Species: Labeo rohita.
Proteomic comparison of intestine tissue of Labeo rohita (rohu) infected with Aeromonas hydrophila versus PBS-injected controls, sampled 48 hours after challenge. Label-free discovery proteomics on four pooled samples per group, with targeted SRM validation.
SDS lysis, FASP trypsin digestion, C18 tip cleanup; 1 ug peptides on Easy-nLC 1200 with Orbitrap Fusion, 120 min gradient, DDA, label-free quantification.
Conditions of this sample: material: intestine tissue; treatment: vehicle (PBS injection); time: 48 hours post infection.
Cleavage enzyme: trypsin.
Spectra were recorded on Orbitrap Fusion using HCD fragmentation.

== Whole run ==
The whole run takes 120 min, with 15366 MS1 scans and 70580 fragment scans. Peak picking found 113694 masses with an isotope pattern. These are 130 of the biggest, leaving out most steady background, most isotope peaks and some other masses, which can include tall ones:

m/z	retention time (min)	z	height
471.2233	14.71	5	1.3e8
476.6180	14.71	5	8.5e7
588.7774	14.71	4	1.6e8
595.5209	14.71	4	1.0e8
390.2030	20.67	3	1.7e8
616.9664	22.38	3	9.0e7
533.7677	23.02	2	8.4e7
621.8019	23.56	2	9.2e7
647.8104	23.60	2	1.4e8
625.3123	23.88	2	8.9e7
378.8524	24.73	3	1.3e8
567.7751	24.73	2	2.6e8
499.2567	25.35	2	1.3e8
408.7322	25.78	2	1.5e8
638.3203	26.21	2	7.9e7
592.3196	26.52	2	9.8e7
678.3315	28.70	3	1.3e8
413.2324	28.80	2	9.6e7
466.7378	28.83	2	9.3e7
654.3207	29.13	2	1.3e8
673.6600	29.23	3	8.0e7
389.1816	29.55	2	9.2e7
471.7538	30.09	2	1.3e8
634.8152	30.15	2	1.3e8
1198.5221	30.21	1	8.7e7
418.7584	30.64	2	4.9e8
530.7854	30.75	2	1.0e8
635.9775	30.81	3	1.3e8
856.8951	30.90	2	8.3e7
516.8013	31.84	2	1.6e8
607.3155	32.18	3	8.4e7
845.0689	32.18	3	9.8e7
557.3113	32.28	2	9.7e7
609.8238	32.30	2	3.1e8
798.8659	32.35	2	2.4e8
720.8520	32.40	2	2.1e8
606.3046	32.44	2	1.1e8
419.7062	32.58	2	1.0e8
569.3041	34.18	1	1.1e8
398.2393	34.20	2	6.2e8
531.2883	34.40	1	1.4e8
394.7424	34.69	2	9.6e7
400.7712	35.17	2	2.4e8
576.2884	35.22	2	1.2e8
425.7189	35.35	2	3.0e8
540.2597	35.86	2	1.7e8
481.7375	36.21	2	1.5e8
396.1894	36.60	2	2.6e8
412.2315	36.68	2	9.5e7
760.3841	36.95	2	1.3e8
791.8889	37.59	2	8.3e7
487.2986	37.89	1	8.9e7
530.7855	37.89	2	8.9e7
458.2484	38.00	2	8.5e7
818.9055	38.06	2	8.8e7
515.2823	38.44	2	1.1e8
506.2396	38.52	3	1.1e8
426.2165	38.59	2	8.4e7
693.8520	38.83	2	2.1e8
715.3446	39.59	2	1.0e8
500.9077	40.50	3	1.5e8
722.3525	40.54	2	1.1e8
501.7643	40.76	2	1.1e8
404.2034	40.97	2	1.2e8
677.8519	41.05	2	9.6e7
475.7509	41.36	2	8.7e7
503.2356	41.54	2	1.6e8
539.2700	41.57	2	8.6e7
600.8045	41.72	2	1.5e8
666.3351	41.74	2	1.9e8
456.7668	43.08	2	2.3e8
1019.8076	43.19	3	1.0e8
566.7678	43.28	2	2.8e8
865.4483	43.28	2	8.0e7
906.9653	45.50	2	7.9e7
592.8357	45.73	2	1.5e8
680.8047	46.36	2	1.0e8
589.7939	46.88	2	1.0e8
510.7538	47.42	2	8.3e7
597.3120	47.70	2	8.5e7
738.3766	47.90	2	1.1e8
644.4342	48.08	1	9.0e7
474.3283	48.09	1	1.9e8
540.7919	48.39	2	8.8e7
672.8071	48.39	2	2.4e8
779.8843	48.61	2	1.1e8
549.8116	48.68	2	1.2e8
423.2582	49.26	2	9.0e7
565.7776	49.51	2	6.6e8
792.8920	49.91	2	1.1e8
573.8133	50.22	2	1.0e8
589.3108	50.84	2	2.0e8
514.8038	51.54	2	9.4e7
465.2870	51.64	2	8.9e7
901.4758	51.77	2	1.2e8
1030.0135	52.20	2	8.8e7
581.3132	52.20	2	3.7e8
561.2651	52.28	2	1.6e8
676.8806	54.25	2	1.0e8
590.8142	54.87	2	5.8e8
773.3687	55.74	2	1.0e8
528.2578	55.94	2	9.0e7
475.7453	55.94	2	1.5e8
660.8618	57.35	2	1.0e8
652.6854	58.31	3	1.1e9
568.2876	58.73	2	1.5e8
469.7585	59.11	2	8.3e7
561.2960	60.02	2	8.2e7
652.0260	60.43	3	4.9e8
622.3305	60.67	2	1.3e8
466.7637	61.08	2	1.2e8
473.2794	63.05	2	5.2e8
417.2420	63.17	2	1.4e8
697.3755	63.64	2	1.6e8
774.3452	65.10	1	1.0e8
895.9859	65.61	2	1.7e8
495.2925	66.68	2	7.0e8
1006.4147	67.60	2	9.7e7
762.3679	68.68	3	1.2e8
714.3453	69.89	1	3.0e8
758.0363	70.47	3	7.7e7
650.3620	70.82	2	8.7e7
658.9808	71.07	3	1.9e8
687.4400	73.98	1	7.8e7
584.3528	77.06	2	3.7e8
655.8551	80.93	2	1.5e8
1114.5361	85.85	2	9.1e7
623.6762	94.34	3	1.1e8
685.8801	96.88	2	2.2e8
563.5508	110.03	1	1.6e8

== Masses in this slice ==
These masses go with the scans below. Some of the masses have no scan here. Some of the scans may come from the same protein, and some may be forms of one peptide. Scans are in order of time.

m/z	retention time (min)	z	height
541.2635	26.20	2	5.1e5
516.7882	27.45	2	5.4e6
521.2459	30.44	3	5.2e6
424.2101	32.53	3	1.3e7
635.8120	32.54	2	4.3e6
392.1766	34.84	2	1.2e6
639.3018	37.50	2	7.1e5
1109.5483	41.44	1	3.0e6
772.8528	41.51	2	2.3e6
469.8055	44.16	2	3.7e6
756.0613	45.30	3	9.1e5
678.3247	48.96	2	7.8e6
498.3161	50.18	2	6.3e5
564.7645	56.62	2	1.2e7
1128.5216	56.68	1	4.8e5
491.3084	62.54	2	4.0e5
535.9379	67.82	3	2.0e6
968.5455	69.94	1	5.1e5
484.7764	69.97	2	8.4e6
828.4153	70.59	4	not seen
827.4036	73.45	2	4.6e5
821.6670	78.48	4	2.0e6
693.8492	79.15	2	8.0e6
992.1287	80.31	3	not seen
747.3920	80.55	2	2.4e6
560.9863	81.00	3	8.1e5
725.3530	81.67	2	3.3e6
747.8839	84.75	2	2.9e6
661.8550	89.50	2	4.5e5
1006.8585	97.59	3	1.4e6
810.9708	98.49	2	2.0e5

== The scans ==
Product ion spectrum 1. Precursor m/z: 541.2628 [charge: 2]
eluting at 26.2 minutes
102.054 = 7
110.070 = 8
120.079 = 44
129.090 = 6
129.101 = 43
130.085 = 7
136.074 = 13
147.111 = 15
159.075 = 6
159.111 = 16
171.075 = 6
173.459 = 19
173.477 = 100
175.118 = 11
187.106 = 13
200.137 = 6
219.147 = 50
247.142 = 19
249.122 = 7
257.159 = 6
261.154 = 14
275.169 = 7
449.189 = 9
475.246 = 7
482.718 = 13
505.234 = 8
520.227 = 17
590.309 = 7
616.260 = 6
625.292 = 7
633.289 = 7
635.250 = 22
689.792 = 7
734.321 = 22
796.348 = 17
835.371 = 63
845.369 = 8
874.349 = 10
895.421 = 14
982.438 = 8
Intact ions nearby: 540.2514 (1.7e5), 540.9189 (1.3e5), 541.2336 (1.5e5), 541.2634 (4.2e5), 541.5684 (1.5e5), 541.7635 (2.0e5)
Labelled peaks:
Imm-E	102.054
Imm-F	120.079
y1-H2O	129.101
y1-NH3	130.085
y1	147.111
a2	219.147
b2	247.142
y2-H2O	257.159
y2	275.169
y4	475.246
y9-H2O 2+	482.718
y7	734.321
y8	835.371
y9	982.438
Candidate peptides:
1. VFTGSDAEQK - good, 95%
Protein: Pro-interleukin-16 (ROHU_021393, A0A498N0E1)

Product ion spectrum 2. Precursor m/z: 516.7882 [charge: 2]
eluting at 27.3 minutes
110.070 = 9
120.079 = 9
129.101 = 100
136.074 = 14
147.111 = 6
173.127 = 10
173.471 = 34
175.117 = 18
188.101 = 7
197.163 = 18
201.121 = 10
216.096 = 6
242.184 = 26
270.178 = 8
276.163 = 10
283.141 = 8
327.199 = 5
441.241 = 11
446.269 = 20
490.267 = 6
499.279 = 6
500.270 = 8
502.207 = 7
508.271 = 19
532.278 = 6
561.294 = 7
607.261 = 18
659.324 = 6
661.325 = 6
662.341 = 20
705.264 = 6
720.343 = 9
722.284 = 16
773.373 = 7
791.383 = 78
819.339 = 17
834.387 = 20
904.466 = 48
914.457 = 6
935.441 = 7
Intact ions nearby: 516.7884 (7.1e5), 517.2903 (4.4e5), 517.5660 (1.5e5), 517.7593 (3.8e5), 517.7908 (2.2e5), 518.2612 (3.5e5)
Labelled peaks:
y1	175.117
b2	242.184
y2	276.163
y4	446.269
precursor-NH3 2+	508.271
y5	561.294
y6	662.341
y7-H2O	773.373
y7	791.383
y8	904.466
Candidate peptides:
1. KIETDGLTR - firm, 99%
Protein: Endoplasmic reticulum resident protein 27 (H4Q32_011624, A0ABQ8MJW8)

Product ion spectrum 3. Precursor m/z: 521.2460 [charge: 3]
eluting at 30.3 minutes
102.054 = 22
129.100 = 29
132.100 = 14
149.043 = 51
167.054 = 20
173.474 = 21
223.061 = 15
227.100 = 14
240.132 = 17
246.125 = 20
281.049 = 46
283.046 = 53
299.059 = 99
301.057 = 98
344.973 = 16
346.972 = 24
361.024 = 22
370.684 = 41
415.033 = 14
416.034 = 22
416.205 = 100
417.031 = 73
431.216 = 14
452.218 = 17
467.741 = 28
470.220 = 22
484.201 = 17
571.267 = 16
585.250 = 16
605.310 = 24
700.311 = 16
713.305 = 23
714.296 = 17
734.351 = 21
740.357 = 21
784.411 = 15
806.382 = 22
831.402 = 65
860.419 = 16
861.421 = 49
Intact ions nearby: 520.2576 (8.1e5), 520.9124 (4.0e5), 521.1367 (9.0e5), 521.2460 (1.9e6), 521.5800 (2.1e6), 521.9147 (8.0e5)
Labelled peaks:
Imm-E	102.054
y1	132.100
b2-NH3	240.132
y7 2+	416.205
internal PEDK	470.220
b4-NH3	484.201
internal PEDKT	571.267
y5	605.310
internal PEDKTE	700.311
b6-H2O	713.305
y6	734.351
y7	831.402
Candidate peptides:
1. QKEDETPEDKTEL - good, 90%
Protein: Endoplasmic reticulum resident protein 27 (H4Q32_011624, A0ABQ8MJW8)

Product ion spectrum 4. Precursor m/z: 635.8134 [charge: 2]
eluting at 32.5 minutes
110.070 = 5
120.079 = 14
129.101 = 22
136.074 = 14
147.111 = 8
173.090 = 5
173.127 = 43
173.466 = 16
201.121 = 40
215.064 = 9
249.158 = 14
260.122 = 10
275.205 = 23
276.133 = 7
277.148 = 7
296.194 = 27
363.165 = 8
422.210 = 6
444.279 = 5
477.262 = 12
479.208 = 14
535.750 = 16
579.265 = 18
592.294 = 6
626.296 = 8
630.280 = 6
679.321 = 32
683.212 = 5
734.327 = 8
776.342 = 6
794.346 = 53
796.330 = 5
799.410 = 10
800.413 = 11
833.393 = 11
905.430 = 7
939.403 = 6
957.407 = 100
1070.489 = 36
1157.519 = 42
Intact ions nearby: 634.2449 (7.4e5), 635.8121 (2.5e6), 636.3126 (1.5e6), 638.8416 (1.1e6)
Labelled peaks:
y1-H2O	129.101
Imm-Y	136.074
y1	147.111
a2	173.127
b2	201.121
y2	275.205
b3-H2O	296.194
b4	477.262
y8 2+	479.208
y9 2+	535.750
y10 2+	579.265
b5	592.294
b6	679.321
b7-H2O	776.342
b7	794.346
y8-H2O	939.403
y8	957.407
y9	1070.489
y10	1157.519
Candidate peptides:
1. ISIYDSDSDKK - firm, 99%
Protein: Endoplasmic reticulum resident protein 27 (H4Q32_011624, A0ABQ8MJW8)

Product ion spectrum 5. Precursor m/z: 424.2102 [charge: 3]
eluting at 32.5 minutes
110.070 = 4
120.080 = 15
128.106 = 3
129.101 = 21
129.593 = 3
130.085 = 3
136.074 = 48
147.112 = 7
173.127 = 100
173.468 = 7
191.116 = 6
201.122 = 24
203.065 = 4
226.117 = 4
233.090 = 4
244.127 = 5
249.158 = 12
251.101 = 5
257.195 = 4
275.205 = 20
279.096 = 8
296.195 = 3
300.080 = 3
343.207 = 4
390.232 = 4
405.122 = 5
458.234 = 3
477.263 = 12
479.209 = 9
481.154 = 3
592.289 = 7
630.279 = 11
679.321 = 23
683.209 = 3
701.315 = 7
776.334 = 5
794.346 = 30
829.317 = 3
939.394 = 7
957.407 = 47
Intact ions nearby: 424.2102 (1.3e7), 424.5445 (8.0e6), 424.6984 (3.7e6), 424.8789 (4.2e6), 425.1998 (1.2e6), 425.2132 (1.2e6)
Same neutral mass as scan 4, at another charge and at about the same time. Recurring here: scan 4's b4, b5, b6, b7, y1, y2, y8 and y8 2+.
Labelled peaks:
y1-H2O	129.101
y2-NH3 2+	129.593
y1-NH3	130.085
Imm-Y	136.074
y1	147.112
a2	173.127
b2	201.122
internal DS	203.065
internal DK	244.127
internal YD-CO	251.101
y2-H2O	257.195
y2	275.205
internal YD	279.096
b3-H2O	296.195
y3	390.232
internal DSDS	405.122
b4	477.263
y8 2+	479.209
internal YDSD	481.154
b5	592.289
b6	679.321
b7-H2O	776.334
b7	794.346
y8-H2O	939.394
y8	957.407
Candidate peptides:
1. ISIYDSDSDKK - firm, 99%
Protein: Endoplasmic reticulum resident protein 27 (H4Q32_011624, A0ABQ8MJW8)

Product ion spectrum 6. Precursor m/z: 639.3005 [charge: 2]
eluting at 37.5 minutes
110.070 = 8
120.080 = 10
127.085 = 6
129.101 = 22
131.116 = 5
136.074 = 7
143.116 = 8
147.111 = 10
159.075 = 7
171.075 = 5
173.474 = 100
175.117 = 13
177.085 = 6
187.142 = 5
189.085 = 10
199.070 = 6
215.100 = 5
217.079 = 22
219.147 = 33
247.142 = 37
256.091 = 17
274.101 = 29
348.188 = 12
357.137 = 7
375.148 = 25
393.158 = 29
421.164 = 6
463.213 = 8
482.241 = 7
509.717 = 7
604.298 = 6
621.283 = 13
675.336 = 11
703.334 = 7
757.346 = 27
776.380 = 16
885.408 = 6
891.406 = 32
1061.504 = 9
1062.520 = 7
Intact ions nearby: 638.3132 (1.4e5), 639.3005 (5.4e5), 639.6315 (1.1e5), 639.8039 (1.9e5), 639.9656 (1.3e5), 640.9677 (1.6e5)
Labelled peaks:
y1	175.117
a2	189.085
b2-H2O	199.070
b2	217.079
b3-H2O	256.091
b3	274.101
y5	604.298
y6	675.336
y7	776.380
y8	891.406
y10	1061.504
Candidate peptides:
1. DTGLDTAAQTER - firm, 99%
Protein: Thrombospondin-4-B-like isoform X1 (ROHU_024361, A0A498MP89)

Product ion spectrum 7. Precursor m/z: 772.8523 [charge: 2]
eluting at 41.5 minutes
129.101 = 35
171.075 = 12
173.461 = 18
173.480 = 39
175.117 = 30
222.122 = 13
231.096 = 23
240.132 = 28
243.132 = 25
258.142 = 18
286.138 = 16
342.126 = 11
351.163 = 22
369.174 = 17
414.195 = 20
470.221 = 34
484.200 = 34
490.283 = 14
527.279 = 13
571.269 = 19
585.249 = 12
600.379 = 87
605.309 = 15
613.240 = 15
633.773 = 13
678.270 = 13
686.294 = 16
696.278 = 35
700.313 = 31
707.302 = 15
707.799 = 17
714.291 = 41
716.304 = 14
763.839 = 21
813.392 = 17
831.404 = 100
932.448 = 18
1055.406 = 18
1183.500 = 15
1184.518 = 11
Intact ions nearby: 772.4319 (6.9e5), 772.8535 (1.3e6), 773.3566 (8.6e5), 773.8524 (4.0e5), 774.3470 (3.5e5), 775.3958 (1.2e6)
Labelled peaks:
b2-H2O	222.122
internal ET	231.096
b2	240.132
y2-H2O	243.132
internal KE	258.142
internal PED	342.126
b3-H2O	351.163
b3	369.174
internal PEDK	470.221
b4	484.200
y4	490.283
internal PEDKT	571.269
a5	585.249
y5	605.309
b5	613.240
b11-H2O 2+	633.773
a6	686.294
b6-H2O	696.278
internal PEDKTE	700.313
b12 2+	707.302
b12 2+ iso1	707.799
b6	714.291
precursor-H2O 2+	763.839
y7-H2O	813.392
y7	831.404
y8	932.448
b9	1055.406
b10	1183.500
Candidate peptides:
1. (-17.03)-QKEDETPEDKTEL - firm, 99%
Protein: Endoplasmic reticulum resident protein 27 (H4Q32_011624, A0ABQ8MJW8)

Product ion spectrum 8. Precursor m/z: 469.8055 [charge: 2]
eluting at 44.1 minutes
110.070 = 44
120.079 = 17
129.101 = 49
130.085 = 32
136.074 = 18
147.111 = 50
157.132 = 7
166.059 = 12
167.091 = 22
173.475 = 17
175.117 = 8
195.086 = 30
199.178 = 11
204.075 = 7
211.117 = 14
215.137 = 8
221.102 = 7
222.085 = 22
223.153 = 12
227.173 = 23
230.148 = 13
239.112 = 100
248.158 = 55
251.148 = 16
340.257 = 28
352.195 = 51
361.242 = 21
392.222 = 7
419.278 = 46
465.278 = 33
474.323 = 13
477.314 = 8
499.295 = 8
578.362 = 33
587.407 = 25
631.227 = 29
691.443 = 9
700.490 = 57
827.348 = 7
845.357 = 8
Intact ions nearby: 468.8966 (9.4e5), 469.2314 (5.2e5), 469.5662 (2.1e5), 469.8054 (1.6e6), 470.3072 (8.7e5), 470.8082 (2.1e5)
Labelled peaks:
Imm-H	110.070
y1-H2O	129.101
y1-NH3	130.085
y1	147.111
internal LL-CO	199.178
a2	211.117
internal IT	215.137
b2-H2O	221.102
internal HL-CO	223.153
internal LL	227.173
y2-H2O	230.148
b2	239.112
y2	248.158
internal HL	251.148
internal LLL	340.257
b3	352.195
y3	361.242
y7 2+	419.278
b4	465.278
y4	474.323
internal HLLL	477.314
b5	578.362
y5	587.407
b6	691.443
y6	700.490
Candidate peptides:
1. THLLLITK - firm, 99%
Protein: Endoplasmic reticulum resident protein 27 (H4Q32_011624, A0ABQ8MJW8)

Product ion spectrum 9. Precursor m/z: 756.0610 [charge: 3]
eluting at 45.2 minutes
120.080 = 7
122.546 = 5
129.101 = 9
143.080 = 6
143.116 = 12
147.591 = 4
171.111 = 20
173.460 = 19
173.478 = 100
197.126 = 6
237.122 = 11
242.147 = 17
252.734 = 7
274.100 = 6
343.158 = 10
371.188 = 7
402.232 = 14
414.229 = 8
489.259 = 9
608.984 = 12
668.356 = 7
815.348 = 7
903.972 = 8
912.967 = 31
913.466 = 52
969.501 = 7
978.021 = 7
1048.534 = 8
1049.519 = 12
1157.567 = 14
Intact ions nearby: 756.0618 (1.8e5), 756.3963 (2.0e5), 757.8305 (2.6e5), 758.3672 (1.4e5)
Labelled peaks:
y1-H2O	129.101
a2	143.116
b2	171.111
b3	242.147
internal AAAE	343.158
y4	402.232
y5	489.259
y18 2+	912.967
y18 2+ iso1	913.466
y21 2+	1048.534
y11	1157.567
Candidate peptides:
1. VAAAEPAGNLSKPDQNLTSPTGK - good, 90%
Protein: Xin actin-binding repeat-containing protein 1 (H4Q32_020214, A0ABQ8LFN9)

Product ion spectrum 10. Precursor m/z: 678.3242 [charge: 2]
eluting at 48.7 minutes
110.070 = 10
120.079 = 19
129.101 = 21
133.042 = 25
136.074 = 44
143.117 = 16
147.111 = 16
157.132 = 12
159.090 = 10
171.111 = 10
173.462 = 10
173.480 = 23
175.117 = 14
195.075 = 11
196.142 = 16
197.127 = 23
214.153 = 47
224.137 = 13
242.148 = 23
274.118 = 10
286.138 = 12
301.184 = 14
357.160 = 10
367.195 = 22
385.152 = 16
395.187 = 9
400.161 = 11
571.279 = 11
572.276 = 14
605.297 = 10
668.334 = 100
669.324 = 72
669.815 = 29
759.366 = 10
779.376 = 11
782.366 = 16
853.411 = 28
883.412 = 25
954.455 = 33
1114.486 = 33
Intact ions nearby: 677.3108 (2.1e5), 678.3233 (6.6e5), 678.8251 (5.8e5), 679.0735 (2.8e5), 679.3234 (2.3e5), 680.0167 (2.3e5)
Labelled peaks:
Imm-F	120.079
y1-H2O	129.101
Imm-C(cam)	133.042
Imm-Y	136.074
y1	147.111
a2	214.153
b2-H2O	224.137
b2	242.148
internal LC(+57.02)	274.118
y3	367.195
b3-NH3	385.152
y5	571.279
y6	668.334
y8	853.411
y9	954.455
y10	1114.486
Candidate peptides:
1. QLC(+57.02)TGQPGFGYK - firm, 99%
Protein: Peptidyl-prolyl cis-trans isomerase (ROHU_024689, A0A498MHQ4)

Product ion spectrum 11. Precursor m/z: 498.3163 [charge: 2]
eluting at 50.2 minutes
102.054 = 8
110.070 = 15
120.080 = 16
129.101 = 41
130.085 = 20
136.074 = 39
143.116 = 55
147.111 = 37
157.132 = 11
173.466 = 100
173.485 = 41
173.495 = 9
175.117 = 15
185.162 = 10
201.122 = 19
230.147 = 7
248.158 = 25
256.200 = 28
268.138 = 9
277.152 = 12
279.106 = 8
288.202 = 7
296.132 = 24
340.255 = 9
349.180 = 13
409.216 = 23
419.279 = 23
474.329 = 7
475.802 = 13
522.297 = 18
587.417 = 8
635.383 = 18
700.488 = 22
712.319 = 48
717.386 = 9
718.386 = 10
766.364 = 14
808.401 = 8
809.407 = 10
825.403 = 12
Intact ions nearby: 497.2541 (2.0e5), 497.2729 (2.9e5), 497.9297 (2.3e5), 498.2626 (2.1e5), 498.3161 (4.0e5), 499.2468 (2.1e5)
Relative to scan 8, this peptide measures about 57.02 Da heavier. Shared peaks include scan 8's y1, y2, y4, y5, y6 and y7 2+. Shifted by that mass: that scan's b2 to 296.132, b3 to 409.216, b4 to 522.297, b5 to 635.383.
Labelled peaks:
Imm-H	110.070
y1-H2O	129.101
y1-NH3	130.085
y1	147.111
y2-H2O	230.147
y2	248.158
a2	268.138
b2	296.132
internal LLL	340.255
b3	409.216
y7 2+	419.279
y4	474.329
b4	522.297
y5	587.417
b5	635.383
y6	700.488
Candidate peptides:
1. (+57.02)-THLLLITK - fair, 80%
2. TH(+57.02)LLLITK - speculative, 5%
Protein: Endoplasmic reticulum resident protein 27 (H4Q32_011624, A0ABQ8MJW8)

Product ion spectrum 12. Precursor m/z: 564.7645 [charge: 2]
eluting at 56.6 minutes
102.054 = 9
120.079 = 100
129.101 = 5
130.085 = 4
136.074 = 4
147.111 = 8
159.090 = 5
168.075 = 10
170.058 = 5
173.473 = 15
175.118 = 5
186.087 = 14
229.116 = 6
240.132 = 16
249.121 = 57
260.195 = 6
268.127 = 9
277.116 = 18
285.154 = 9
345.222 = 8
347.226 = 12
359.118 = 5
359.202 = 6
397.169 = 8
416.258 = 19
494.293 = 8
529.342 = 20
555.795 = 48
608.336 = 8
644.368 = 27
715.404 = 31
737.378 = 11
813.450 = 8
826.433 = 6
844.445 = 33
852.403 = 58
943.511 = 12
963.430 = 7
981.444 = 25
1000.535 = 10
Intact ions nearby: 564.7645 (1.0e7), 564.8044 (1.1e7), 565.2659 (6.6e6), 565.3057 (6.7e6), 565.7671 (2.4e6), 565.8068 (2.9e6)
Labelled peaks:
Imm-E	102.054
Imm-F	120.079
y1-H2O	129.101
y1-NH3	130.085
y1	147.111
a2	249.121
y2	260.195
b2	277.116
y3	347.226
internal DEN	359.118
y4	494.293
y5	608.336
y6	737.378
y7	852.403
y8-H2O	963.430
y8	981.444
Candidate peptides:
1. FEDENFSLK - firm, 99%
Protein: Peptidyl-prolyl cis-trans isomerase (ROHU_024689, A0A498MHQ4)
Likely also present: QGVEADIAGLR, 2+, precursor 564.80. Ions: y1 175.118, b2 186.087, b3 285.154, y3 345.222, y4 416.258, y5 529.342, y6 644.368, y7 715.404, y8 844.445, y9 943.511, y10 1000.535

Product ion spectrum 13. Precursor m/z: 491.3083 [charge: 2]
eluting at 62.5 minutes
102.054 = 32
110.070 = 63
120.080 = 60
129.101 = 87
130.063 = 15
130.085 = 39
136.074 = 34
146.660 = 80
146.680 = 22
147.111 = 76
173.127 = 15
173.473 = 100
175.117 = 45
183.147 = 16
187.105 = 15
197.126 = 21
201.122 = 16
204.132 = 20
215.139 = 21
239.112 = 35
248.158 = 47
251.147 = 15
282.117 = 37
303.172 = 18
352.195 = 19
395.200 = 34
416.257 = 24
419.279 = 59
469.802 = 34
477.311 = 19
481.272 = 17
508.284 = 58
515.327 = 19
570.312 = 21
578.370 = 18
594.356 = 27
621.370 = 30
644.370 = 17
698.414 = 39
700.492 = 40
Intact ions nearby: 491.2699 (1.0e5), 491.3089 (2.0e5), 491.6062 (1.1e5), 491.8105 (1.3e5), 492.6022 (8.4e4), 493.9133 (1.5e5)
Relative to scan 8, this peptide measures about 43.01 Da heavier. Recurring here: scan 8's y1, y2, y6 and y7 2+. Moved by the same mass: that scan's b2 to 282.117, b3 to 395.200, b4 to 508.284, b5 to 621.370.
Labelled peaks:
Imm-H	110.070
y1-H2O	129.101
y1-NH3	130.085
y1	147.111
y2	248.158
b2	282.117
b3	395.200
y7 2+	419.279
b4	508.284
b5	621.370
y6	700.492
Candidate peptides:
1. (+43.01)-THLLLITK - fair, 75%
Protein: Endoplasmic reticulum resident protein 27 (H4Q32_011624, A0ABQ8MJW8), if the peptide is right

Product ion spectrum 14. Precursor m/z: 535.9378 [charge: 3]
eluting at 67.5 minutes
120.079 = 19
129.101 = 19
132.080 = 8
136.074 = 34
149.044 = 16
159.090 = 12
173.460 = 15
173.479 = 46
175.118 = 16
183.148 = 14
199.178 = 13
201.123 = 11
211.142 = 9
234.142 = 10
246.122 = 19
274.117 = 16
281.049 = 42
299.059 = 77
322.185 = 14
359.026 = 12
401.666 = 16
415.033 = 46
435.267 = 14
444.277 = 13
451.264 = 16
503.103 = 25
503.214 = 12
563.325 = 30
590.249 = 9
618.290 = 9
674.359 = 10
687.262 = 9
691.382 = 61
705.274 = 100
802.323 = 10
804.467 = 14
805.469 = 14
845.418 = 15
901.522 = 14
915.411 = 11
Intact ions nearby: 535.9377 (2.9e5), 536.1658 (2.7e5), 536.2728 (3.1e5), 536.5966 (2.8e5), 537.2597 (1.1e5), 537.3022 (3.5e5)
Labelled peaks:
Imm-F	120.079
y1	175.118
internal PL-CO	183.148
internal PL	211.142
y2	322.185
b8 2+	401.666
y3	435.267
y7 2+	451.264
b5	503.214
y4	563.325
b6	590.249
y5-NH3	674.359
b7-H2O	687.262
y5	691.382
b7	705.274
b8	802.323
y6	804.467
y6 iso1	805.469
y7	901.522
b9	915.411
Candidate peptides:
1. RGSSDSDPLQQLFR - firm, 99%
Protein: Endoplasmic reticulum resident protein 27 (H4Q32_011624, A0ABQ8MJW8)

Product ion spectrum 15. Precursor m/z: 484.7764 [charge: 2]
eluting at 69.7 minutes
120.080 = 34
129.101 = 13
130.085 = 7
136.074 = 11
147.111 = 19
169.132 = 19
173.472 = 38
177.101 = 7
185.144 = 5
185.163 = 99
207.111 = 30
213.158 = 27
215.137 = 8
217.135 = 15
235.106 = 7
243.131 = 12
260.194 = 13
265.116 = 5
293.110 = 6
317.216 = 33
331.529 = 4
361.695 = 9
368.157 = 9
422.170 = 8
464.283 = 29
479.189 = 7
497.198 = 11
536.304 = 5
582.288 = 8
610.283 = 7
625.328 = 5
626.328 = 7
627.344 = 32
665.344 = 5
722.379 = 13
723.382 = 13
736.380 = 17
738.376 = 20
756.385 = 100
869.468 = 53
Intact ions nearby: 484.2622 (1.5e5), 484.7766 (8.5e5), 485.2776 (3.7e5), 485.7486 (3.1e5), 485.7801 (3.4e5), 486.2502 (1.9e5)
Labelled peaks:
Imm-F	120.080
y1-H2O	129.101
y1-NH3	130.085
Imm-Y	136.074
y1	147.111
a2	185.163
b2	213.158
internal LE-CO	215.137
internal LE	243.131
y2	260.194
internal EY-CO	265.116
internal EY	293.110
y3	317.216
internal YFG	368.157
y4	464.283
internal EYFG	497.198
y5	627.344
y6-H2O	738.376
y6	756.385
y7	869.468
Candidate peptides:
1. VLEYFGLK - firm, 99%
Protein: Endoplasmic reticulum resident protein 27 (H4Q32_011624, A0ABQ8MJW8)

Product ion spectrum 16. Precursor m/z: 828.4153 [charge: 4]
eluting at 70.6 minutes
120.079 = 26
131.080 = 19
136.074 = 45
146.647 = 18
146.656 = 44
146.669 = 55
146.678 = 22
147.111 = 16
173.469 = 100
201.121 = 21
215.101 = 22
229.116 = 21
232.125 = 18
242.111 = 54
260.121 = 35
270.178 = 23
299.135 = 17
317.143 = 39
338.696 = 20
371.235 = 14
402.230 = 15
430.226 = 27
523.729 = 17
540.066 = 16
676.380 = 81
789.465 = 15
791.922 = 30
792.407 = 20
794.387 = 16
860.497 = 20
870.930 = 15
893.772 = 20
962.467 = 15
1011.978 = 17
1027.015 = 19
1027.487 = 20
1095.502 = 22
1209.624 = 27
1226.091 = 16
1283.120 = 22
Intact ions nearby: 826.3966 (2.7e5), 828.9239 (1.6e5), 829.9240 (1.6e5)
Labelled peaks: none
Candidate peptides: no peptide assigned

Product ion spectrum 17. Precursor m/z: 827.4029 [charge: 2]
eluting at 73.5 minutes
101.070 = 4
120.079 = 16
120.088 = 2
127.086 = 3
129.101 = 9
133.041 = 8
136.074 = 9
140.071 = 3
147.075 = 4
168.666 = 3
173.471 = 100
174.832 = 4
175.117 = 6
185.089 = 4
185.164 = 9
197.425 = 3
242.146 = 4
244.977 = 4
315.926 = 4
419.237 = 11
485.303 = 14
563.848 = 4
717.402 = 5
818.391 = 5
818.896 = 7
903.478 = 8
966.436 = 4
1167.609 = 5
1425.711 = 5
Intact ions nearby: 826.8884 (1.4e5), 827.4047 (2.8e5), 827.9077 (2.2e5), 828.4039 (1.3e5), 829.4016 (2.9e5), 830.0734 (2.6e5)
Labelled peaks:
a1	101.070
Imm-F	120.079
Imm-Y	136.074
y1	175.117
y3	419.237
y6	717.402
precursor-H2O 2+	818.391
precursor-NH3 2+	818.896
y7	903.478
Candidate peptides:
1. QTEQTYWQAVPFR - fair, 80%
Protein: Thrombospondin-4-B-like isoform X1 (ROHU_024361, A0A498MP89), if the peptide is right

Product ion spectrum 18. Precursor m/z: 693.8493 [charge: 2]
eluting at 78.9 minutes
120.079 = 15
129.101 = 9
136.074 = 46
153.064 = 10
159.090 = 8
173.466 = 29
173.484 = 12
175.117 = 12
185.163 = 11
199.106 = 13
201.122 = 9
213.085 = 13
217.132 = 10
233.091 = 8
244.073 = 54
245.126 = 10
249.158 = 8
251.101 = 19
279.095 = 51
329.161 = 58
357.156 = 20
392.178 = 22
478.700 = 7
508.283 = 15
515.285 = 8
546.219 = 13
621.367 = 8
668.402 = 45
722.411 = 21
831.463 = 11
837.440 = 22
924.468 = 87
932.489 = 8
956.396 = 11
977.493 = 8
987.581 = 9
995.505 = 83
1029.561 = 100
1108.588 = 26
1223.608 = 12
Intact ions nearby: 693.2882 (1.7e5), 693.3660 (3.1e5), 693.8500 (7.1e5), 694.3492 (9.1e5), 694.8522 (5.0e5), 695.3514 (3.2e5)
Labelled peaks:
Imm-F	120.079
Imm-Y	136.074
y1	175.117
internal IS	201.122
a2	251.101
b2	279.095
b3	392.178
y4	508.283
y5	621.367
y6	722.411
y7	837.440
y8	924.468
y9-H2O	977.493
y9	995.505
y10	1108.588
y11	1223.608
Candidate peptides:
1. YDIASDTISVFR - firm, 99%
Protein: Endoplasmic reticulum resident protein 27 (H4Q32_011624, A0ABQ8MJW8)

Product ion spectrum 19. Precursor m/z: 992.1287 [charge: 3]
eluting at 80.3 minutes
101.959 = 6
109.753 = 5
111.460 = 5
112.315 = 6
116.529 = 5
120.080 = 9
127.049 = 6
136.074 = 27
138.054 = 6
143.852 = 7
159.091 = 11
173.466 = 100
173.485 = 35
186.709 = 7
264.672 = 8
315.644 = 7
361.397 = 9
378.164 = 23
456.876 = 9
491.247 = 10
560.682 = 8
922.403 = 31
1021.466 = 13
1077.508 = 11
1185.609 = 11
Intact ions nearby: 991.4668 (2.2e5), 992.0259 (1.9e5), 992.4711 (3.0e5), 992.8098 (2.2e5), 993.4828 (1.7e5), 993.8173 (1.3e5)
Labelled peaks: none
Candidate peptides: unassigned

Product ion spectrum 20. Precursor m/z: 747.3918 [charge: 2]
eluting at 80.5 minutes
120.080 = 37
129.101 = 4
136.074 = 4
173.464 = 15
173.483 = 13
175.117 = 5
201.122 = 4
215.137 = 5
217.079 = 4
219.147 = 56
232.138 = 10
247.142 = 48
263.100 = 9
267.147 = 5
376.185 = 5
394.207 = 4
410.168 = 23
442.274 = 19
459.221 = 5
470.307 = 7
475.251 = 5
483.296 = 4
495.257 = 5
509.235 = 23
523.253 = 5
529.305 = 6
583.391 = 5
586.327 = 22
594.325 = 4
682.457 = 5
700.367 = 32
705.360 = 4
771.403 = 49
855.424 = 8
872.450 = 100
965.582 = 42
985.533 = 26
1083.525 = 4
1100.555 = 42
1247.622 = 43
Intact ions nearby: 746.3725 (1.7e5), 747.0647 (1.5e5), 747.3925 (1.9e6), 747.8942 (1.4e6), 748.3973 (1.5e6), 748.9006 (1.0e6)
Labelled peaks:
Imm-F	120.080
y1	175.117
internal IT	215.137
a2	219.147
y2	232.138
b2	247.142
internal FD	263.100
internal FDI	376.185
b3	394.207
internal FFD	410.168
y4	442.274
b4	509.235
internal FFDI	523.253
y5	529.305
y6	586.327
y7	700.367
b6-H2O	705.360
y8	771.403
y9-NH3	855.424
y9	872.450
y10	985.533
y11-NH3	1083.525
y11	1100.555
y12	1247.622
Candidate peptides:
1. VFFDITANGSPIGR - firm, 99%
Protein: Peptidyl-prolyl cis-trans isomerase (ROHU_024689, A0A498MHQ4)

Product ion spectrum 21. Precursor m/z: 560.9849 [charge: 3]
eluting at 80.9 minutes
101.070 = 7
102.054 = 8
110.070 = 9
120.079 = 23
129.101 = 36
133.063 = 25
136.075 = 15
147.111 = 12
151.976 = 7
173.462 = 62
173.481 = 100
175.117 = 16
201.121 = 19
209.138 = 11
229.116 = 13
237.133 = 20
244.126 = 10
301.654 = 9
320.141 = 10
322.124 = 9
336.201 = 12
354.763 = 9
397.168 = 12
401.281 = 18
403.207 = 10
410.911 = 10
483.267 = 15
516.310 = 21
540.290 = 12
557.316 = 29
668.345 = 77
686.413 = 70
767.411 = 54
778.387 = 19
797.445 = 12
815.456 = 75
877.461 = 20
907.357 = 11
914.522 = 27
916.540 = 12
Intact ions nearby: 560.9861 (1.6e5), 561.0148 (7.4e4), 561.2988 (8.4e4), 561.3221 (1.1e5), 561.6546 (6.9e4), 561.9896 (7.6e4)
Labelled peaks:
Imm-Q	101.070
Imm-E	102.054
Imm-H	110.070
Imm-F	120.079
y1	175.117
internal VE-CO	201.121
a2	209.138
internal VE	229.116
b2	237.133
b3	336.201
y3	401.281
b4	483.267
y4	516.310
b5	540.290
b6	668.345
y6	686.413
b7	767.411
y7-H2O	797.445
y7	815.456
y8	914.522
Candidate peptides:
1. HVVFGQVVEGLDIIR - firm, 99%
Protein: Peptidyl-prolyl cis-trans isomerase (ROHU_024689, A0A498MHQ4)

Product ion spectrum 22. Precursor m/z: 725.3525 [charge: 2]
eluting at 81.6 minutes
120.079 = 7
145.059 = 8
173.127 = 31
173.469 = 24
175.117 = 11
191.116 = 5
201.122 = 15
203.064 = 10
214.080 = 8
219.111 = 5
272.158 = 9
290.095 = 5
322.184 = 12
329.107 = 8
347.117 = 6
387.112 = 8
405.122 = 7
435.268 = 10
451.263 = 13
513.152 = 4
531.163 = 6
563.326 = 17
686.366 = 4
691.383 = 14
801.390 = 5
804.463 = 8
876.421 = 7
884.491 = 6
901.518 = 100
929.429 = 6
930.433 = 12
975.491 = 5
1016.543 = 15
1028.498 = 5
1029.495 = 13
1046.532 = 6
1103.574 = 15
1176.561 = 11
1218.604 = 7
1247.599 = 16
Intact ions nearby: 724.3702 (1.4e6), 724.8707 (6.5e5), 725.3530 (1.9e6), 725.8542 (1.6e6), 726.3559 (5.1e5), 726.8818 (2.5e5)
Against scan 14, this peptide measures about 156.10 Da lighter. Recurring here: scan 14's y1, y2, y3, y4, y5, y6, y7 and y7 2+. Moved by the same mass: scan 14's b5 to 347.117 (b4 here).
Labelled peaks:
Imm-F	120.079
b2	145.059
y1	175.117
internal SD	203.064
b3-H2O	214.080
internal SSD	290.095
y2	322.184
b4-H2O	329.107
b4	347.117
internal SDSD	405.122
y3	435.268
y7 2+	451.263
b6-H2O	531.163
y4	563.326
y5	691.383
y6	804.463
y7-NH3	884.491
y7	901.518
y8	1016.543
y9	1103.574
y10	1218.604
Candidate peptides:
1. GSSDSDPLQQLFR - firm, 99%
Protein: Endoplasmic reticulum resident protein 27 (H4Q32_011624, A0ABQ8MJW8)

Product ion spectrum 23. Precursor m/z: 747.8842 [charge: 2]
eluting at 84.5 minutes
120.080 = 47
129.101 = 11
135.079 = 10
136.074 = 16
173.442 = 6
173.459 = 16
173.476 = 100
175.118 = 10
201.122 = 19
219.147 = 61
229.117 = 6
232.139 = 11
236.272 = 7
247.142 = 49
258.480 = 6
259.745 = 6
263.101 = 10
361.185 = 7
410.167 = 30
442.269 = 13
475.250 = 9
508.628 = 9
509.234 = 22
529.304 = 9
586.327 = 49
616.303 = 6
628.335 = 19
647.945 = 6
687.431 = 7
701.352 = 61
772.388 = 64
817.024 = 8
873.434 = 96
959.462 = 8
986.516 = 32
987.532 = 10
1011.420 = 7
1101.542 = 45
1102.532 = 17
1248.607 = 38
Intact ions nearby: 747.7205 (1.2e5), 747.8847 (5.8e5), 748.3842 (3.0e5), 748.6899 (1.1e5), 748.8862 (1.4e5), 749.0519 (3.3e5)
Against scan 20, the neutral mass is about 0.98 Da heavier. The peaks in common include that scan's b2, b4, y1, y2, y4, y5 and y6. Shifted by that mass: scan 20's y7 to 701.352, y8 to 772.388, y9 to 873.434, y10 to 986.516, y11 to 1101.542.
Labelled peaks:
Imm-F	120.080
y1	175.118
internal DI-CO	201.122
a2	219.147
internal DI	229.117
y2	232.139
b2	247.142
internal FD	263.101
internal FFD	410.167
y4	442.269
b4	509.234
y5	529.304
y6	586.327
y12-NH3 2+	616.303
y7	701.352
y8	772.388
y9	873.434
y10	986.516
y11	1101.542
y12	1248.607
Candidate peptides:
1. VFFDITAN(+0.98)GSPIGR - firm, 99%
Protein: Peptidyl-prolyl cis-trans isomerase (ROHU_024689, A0A498MHQ4)

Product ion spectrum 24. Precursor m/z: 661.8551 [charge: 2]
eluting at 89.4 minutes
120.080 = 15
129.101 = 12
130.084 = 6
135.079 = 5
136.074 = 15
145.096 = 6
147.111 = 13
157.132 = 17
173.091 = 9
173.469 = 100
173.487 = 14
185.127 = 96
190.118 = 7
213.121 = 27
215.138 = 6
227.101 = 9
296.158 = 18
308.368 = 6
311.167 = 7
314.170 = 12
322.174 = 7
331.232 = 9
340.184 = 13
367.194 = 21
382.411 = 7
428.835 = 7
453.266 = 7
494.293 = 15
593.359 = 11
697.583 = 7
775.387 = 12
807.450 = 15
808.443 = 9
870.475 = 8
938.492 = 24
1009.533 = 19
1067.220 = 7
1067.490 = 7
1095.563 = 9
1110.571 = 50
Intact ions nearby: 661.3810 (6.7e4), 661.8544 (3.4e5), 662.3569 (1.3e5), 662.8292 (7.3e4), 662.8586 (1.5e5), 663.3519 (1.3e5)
Labelled peaks: none
Candidate peptides: unassigned

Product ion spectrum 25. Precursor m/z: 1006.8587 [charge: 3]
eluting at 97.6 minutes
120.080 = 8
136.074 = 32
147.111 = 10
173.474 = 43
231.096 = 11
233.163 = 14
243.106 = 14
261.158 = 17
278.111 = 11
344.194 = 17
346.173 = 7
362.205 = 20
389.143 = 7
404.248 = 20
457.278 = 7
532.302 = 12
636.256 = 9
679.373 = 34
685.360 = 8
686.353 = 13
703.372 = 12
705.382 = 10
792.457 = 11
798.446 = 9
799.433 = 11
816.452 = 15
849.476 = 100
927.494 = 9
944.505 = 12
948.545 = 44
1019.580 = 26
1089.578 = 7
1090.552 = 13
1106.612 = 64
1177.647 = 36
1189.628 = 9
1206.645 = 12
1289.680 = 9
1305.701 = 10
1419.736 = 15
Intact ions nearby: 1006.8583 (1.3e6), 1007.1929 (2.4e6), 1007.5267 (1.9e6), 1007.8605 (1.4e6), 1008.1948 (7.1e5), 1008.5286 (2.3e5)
Labelled peaks:
Imm-F	120.080
Imm-Y	136.074
y1	147.111
internal TE	231.096
a2	233.163
internal NQ	243.106
b2	261.158
internal YN	278.111
b3-H2O	344.194
b3	362.205
y4	404.248
b4-H2O	457.278
y5	532.302
y6	679.373
b6-H2O	685.360
b6-NH3	686.353
b6	703.372
y7	792.457
b7-H2O	798.446
b7-NH3	799.433
b7	816.452
y8	849.476
b8-NH3	927.494
b8	944.505
y9	948.545
y10	1019.580
b9-H2O	1089.578
b9-NH3	1090.552
y11	1106.612
y12	1177.647
b10-NH3	1189.628
b10	1206.645
b11-H2O	1289.680
y13	1305.701
y14	1419.736
Candidate peptides:
1. FLTINNIQYVTEYNQASAVGLFQSAVK - firm, 99%
Protein: Endoplasmic reticulum resident protein 27 (H4Q32_011624, A0ABQ8MJW8)

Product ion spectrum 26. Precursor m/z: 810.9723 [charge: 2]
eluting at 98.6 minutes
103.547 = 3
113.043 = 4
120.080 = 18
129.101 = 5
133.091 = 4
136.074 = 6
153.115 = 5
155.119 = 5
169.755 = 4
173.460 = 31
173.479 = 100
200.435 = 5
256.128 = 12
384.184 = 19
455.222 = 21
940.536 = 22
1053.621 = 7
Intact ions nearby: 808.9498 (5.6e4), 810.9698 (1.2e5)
Labelled peaks:
y1-H2O	129.101
b3	256.128
b5	384.184
b6	455.222
y10	940.536
y11	1053.621
Candidate peptides:
1. (+42.01)-AAAAGALLPGDGILIAGK - good, 90%
Protein: Cyclin-L2 (H4Q32_030790, A0ABQ8LC46)

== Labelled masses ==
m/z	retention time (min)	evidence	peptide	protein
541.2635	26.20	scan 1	VFTGSDAEQK	Pro-interleukin-16 (A0A498N0E1)
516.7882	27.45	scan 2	KIETDGLTR	Endoplasmic reticulum resident protein 27 (A0ABQ8MJW8)
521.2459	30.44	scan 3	QKEDETPEDKTEL	Endoplasmic reticulum resident protein 27 (A0ABQ8MJW8)
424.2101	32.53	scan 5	ISIYDSDSDKK	Endoplasmic reticulum resident protein 27 (A0ABQ8MJW8)
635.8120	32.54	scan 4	ISIYDSDSDKK	Endoplasmic reticulum resident protein 27 (A0ABQ8MJW8)
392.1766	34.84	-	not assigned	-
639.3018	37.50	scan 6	DTGLDTAAQTER	Thrombospondin-4-B-like isoform X1 (A0A498MP89)
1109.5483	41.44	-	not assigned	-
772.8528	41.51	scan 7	(-17.03)-QKEDETPEDKTEL	Endoplasmic reticulum resident protein 27 (A0ABQ8MJW8)
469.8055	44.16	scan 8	THLLLITK	Endoplasmic reticulum resident protein 27 (A0ABQ8MJW8)
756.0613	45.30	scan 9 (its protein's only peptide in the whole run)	VAAAEPAGNLSKPDQNLTSPTGK	Xin actin-binding repeat-containing protein 1 (A0ABQ8LFN9) (rests on one peptide)
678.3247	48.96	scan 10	QLC(+57.02)TGQPGFGYK	Peptidyl-prolyl cis-trans isomerase (A0A498MHQ4)
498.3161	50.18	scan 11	(+57.02)-THLLLITK (site uncertain)	Endoplasmic reticulum resident protein 27 (A0ABQ8MJW8)
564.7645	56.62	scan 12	FEDENFSLK	Peptidyl-prolyl cis-trans isomerase (A0A498MHQ4)
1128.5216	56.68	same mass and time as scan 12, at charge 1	FEDENFSLK	Peptidyl-prolyl cis-trans isomerase (A0A498MHQ4)
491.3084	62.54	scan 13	(+43.01)-THLLLITK (uncertain)	Endoplasmic reticulum resident protein 27 (A0ABQ8MJW8), if the peptide is right
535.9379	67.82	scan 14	RGSSDSDPLQQLFR	Endoplasmic reticulum resident protein 27 (A0ABQ8MJW8)
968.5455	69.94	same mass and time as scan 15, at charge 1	VLEYFGLK	Endoplasmic reticulum resident protein 27 (A0ABQ8MJW8)
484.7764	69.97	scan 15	VLEYFGLK	Endoplasmic reticulum resident protein 27 (A0ABQ8MJW8)
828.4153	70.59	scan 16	not assigned	-
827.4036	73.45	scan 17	QTEQTYWQAVPFR (uncertain)	Thrombospondin-4-B-like isoform X1 (A0A498MP89), if the peptide is right
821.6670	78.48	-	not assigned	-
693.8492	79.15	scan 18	YDIASDTISVFR	Endoplasmic reticulum resident protein 27 (A0ABQ8MJW8)
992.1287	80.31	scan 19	not assigned	-
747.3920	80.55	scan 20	VFFDITANGSPIGR	Peptidyl-prolyl cis-trans isomerase (A0A498MHQ4)
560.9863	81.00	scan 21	HVVFGQVVEGLDIIR	Peptidyl-prolyl cis-trans isomerase (A0A498MHQ4)
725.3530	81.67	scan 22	GSSDSDPLQQLFR	Endoplasmic reticulum resident protein 27 (A0ABQ8MJW8)
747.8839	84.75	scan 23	VFFDITAN(+0.98)GSPIGR	Peptidyl-prolyl cis-trans isomerase (A0A498MHQ4)
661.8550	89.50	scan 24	not assigned	-
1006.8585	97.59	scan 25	FLTINNIQYVTEYNQASAVGLFQSAVK	Endoplasmic reticulum resident protein 27 (A0ABQ8MJW8)
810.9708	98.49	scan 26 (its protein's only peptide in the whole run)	(+42.01)-AAAAGALLPGDGILIAGK	Cyclin-L2 (A0ABQ8LC46) (rests on one peptide)

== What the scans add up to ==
- Scans 2, 3, 4, 5, 7, 8, 11, 14, 15, 18, 22 and 25: 9 peptides of Endoplasmic reticulum resident protein 27 (H4Q32_011624, A0ABQ8MJW8). These scans cover residues 282-293, 327-384, 409-416, 423-433 and 461-473 of its 473 residues. Scan 13 may belong here too.
- Scans 10, 12, 20, 21 and 23: 4 peptides of Peptidyl-prolyl cis-trans isomerase (ROHU_024689, A0A498MHQ4). These scans cover residues 6-19, 38-49, 83-91 and 126-140 of its 164 residues.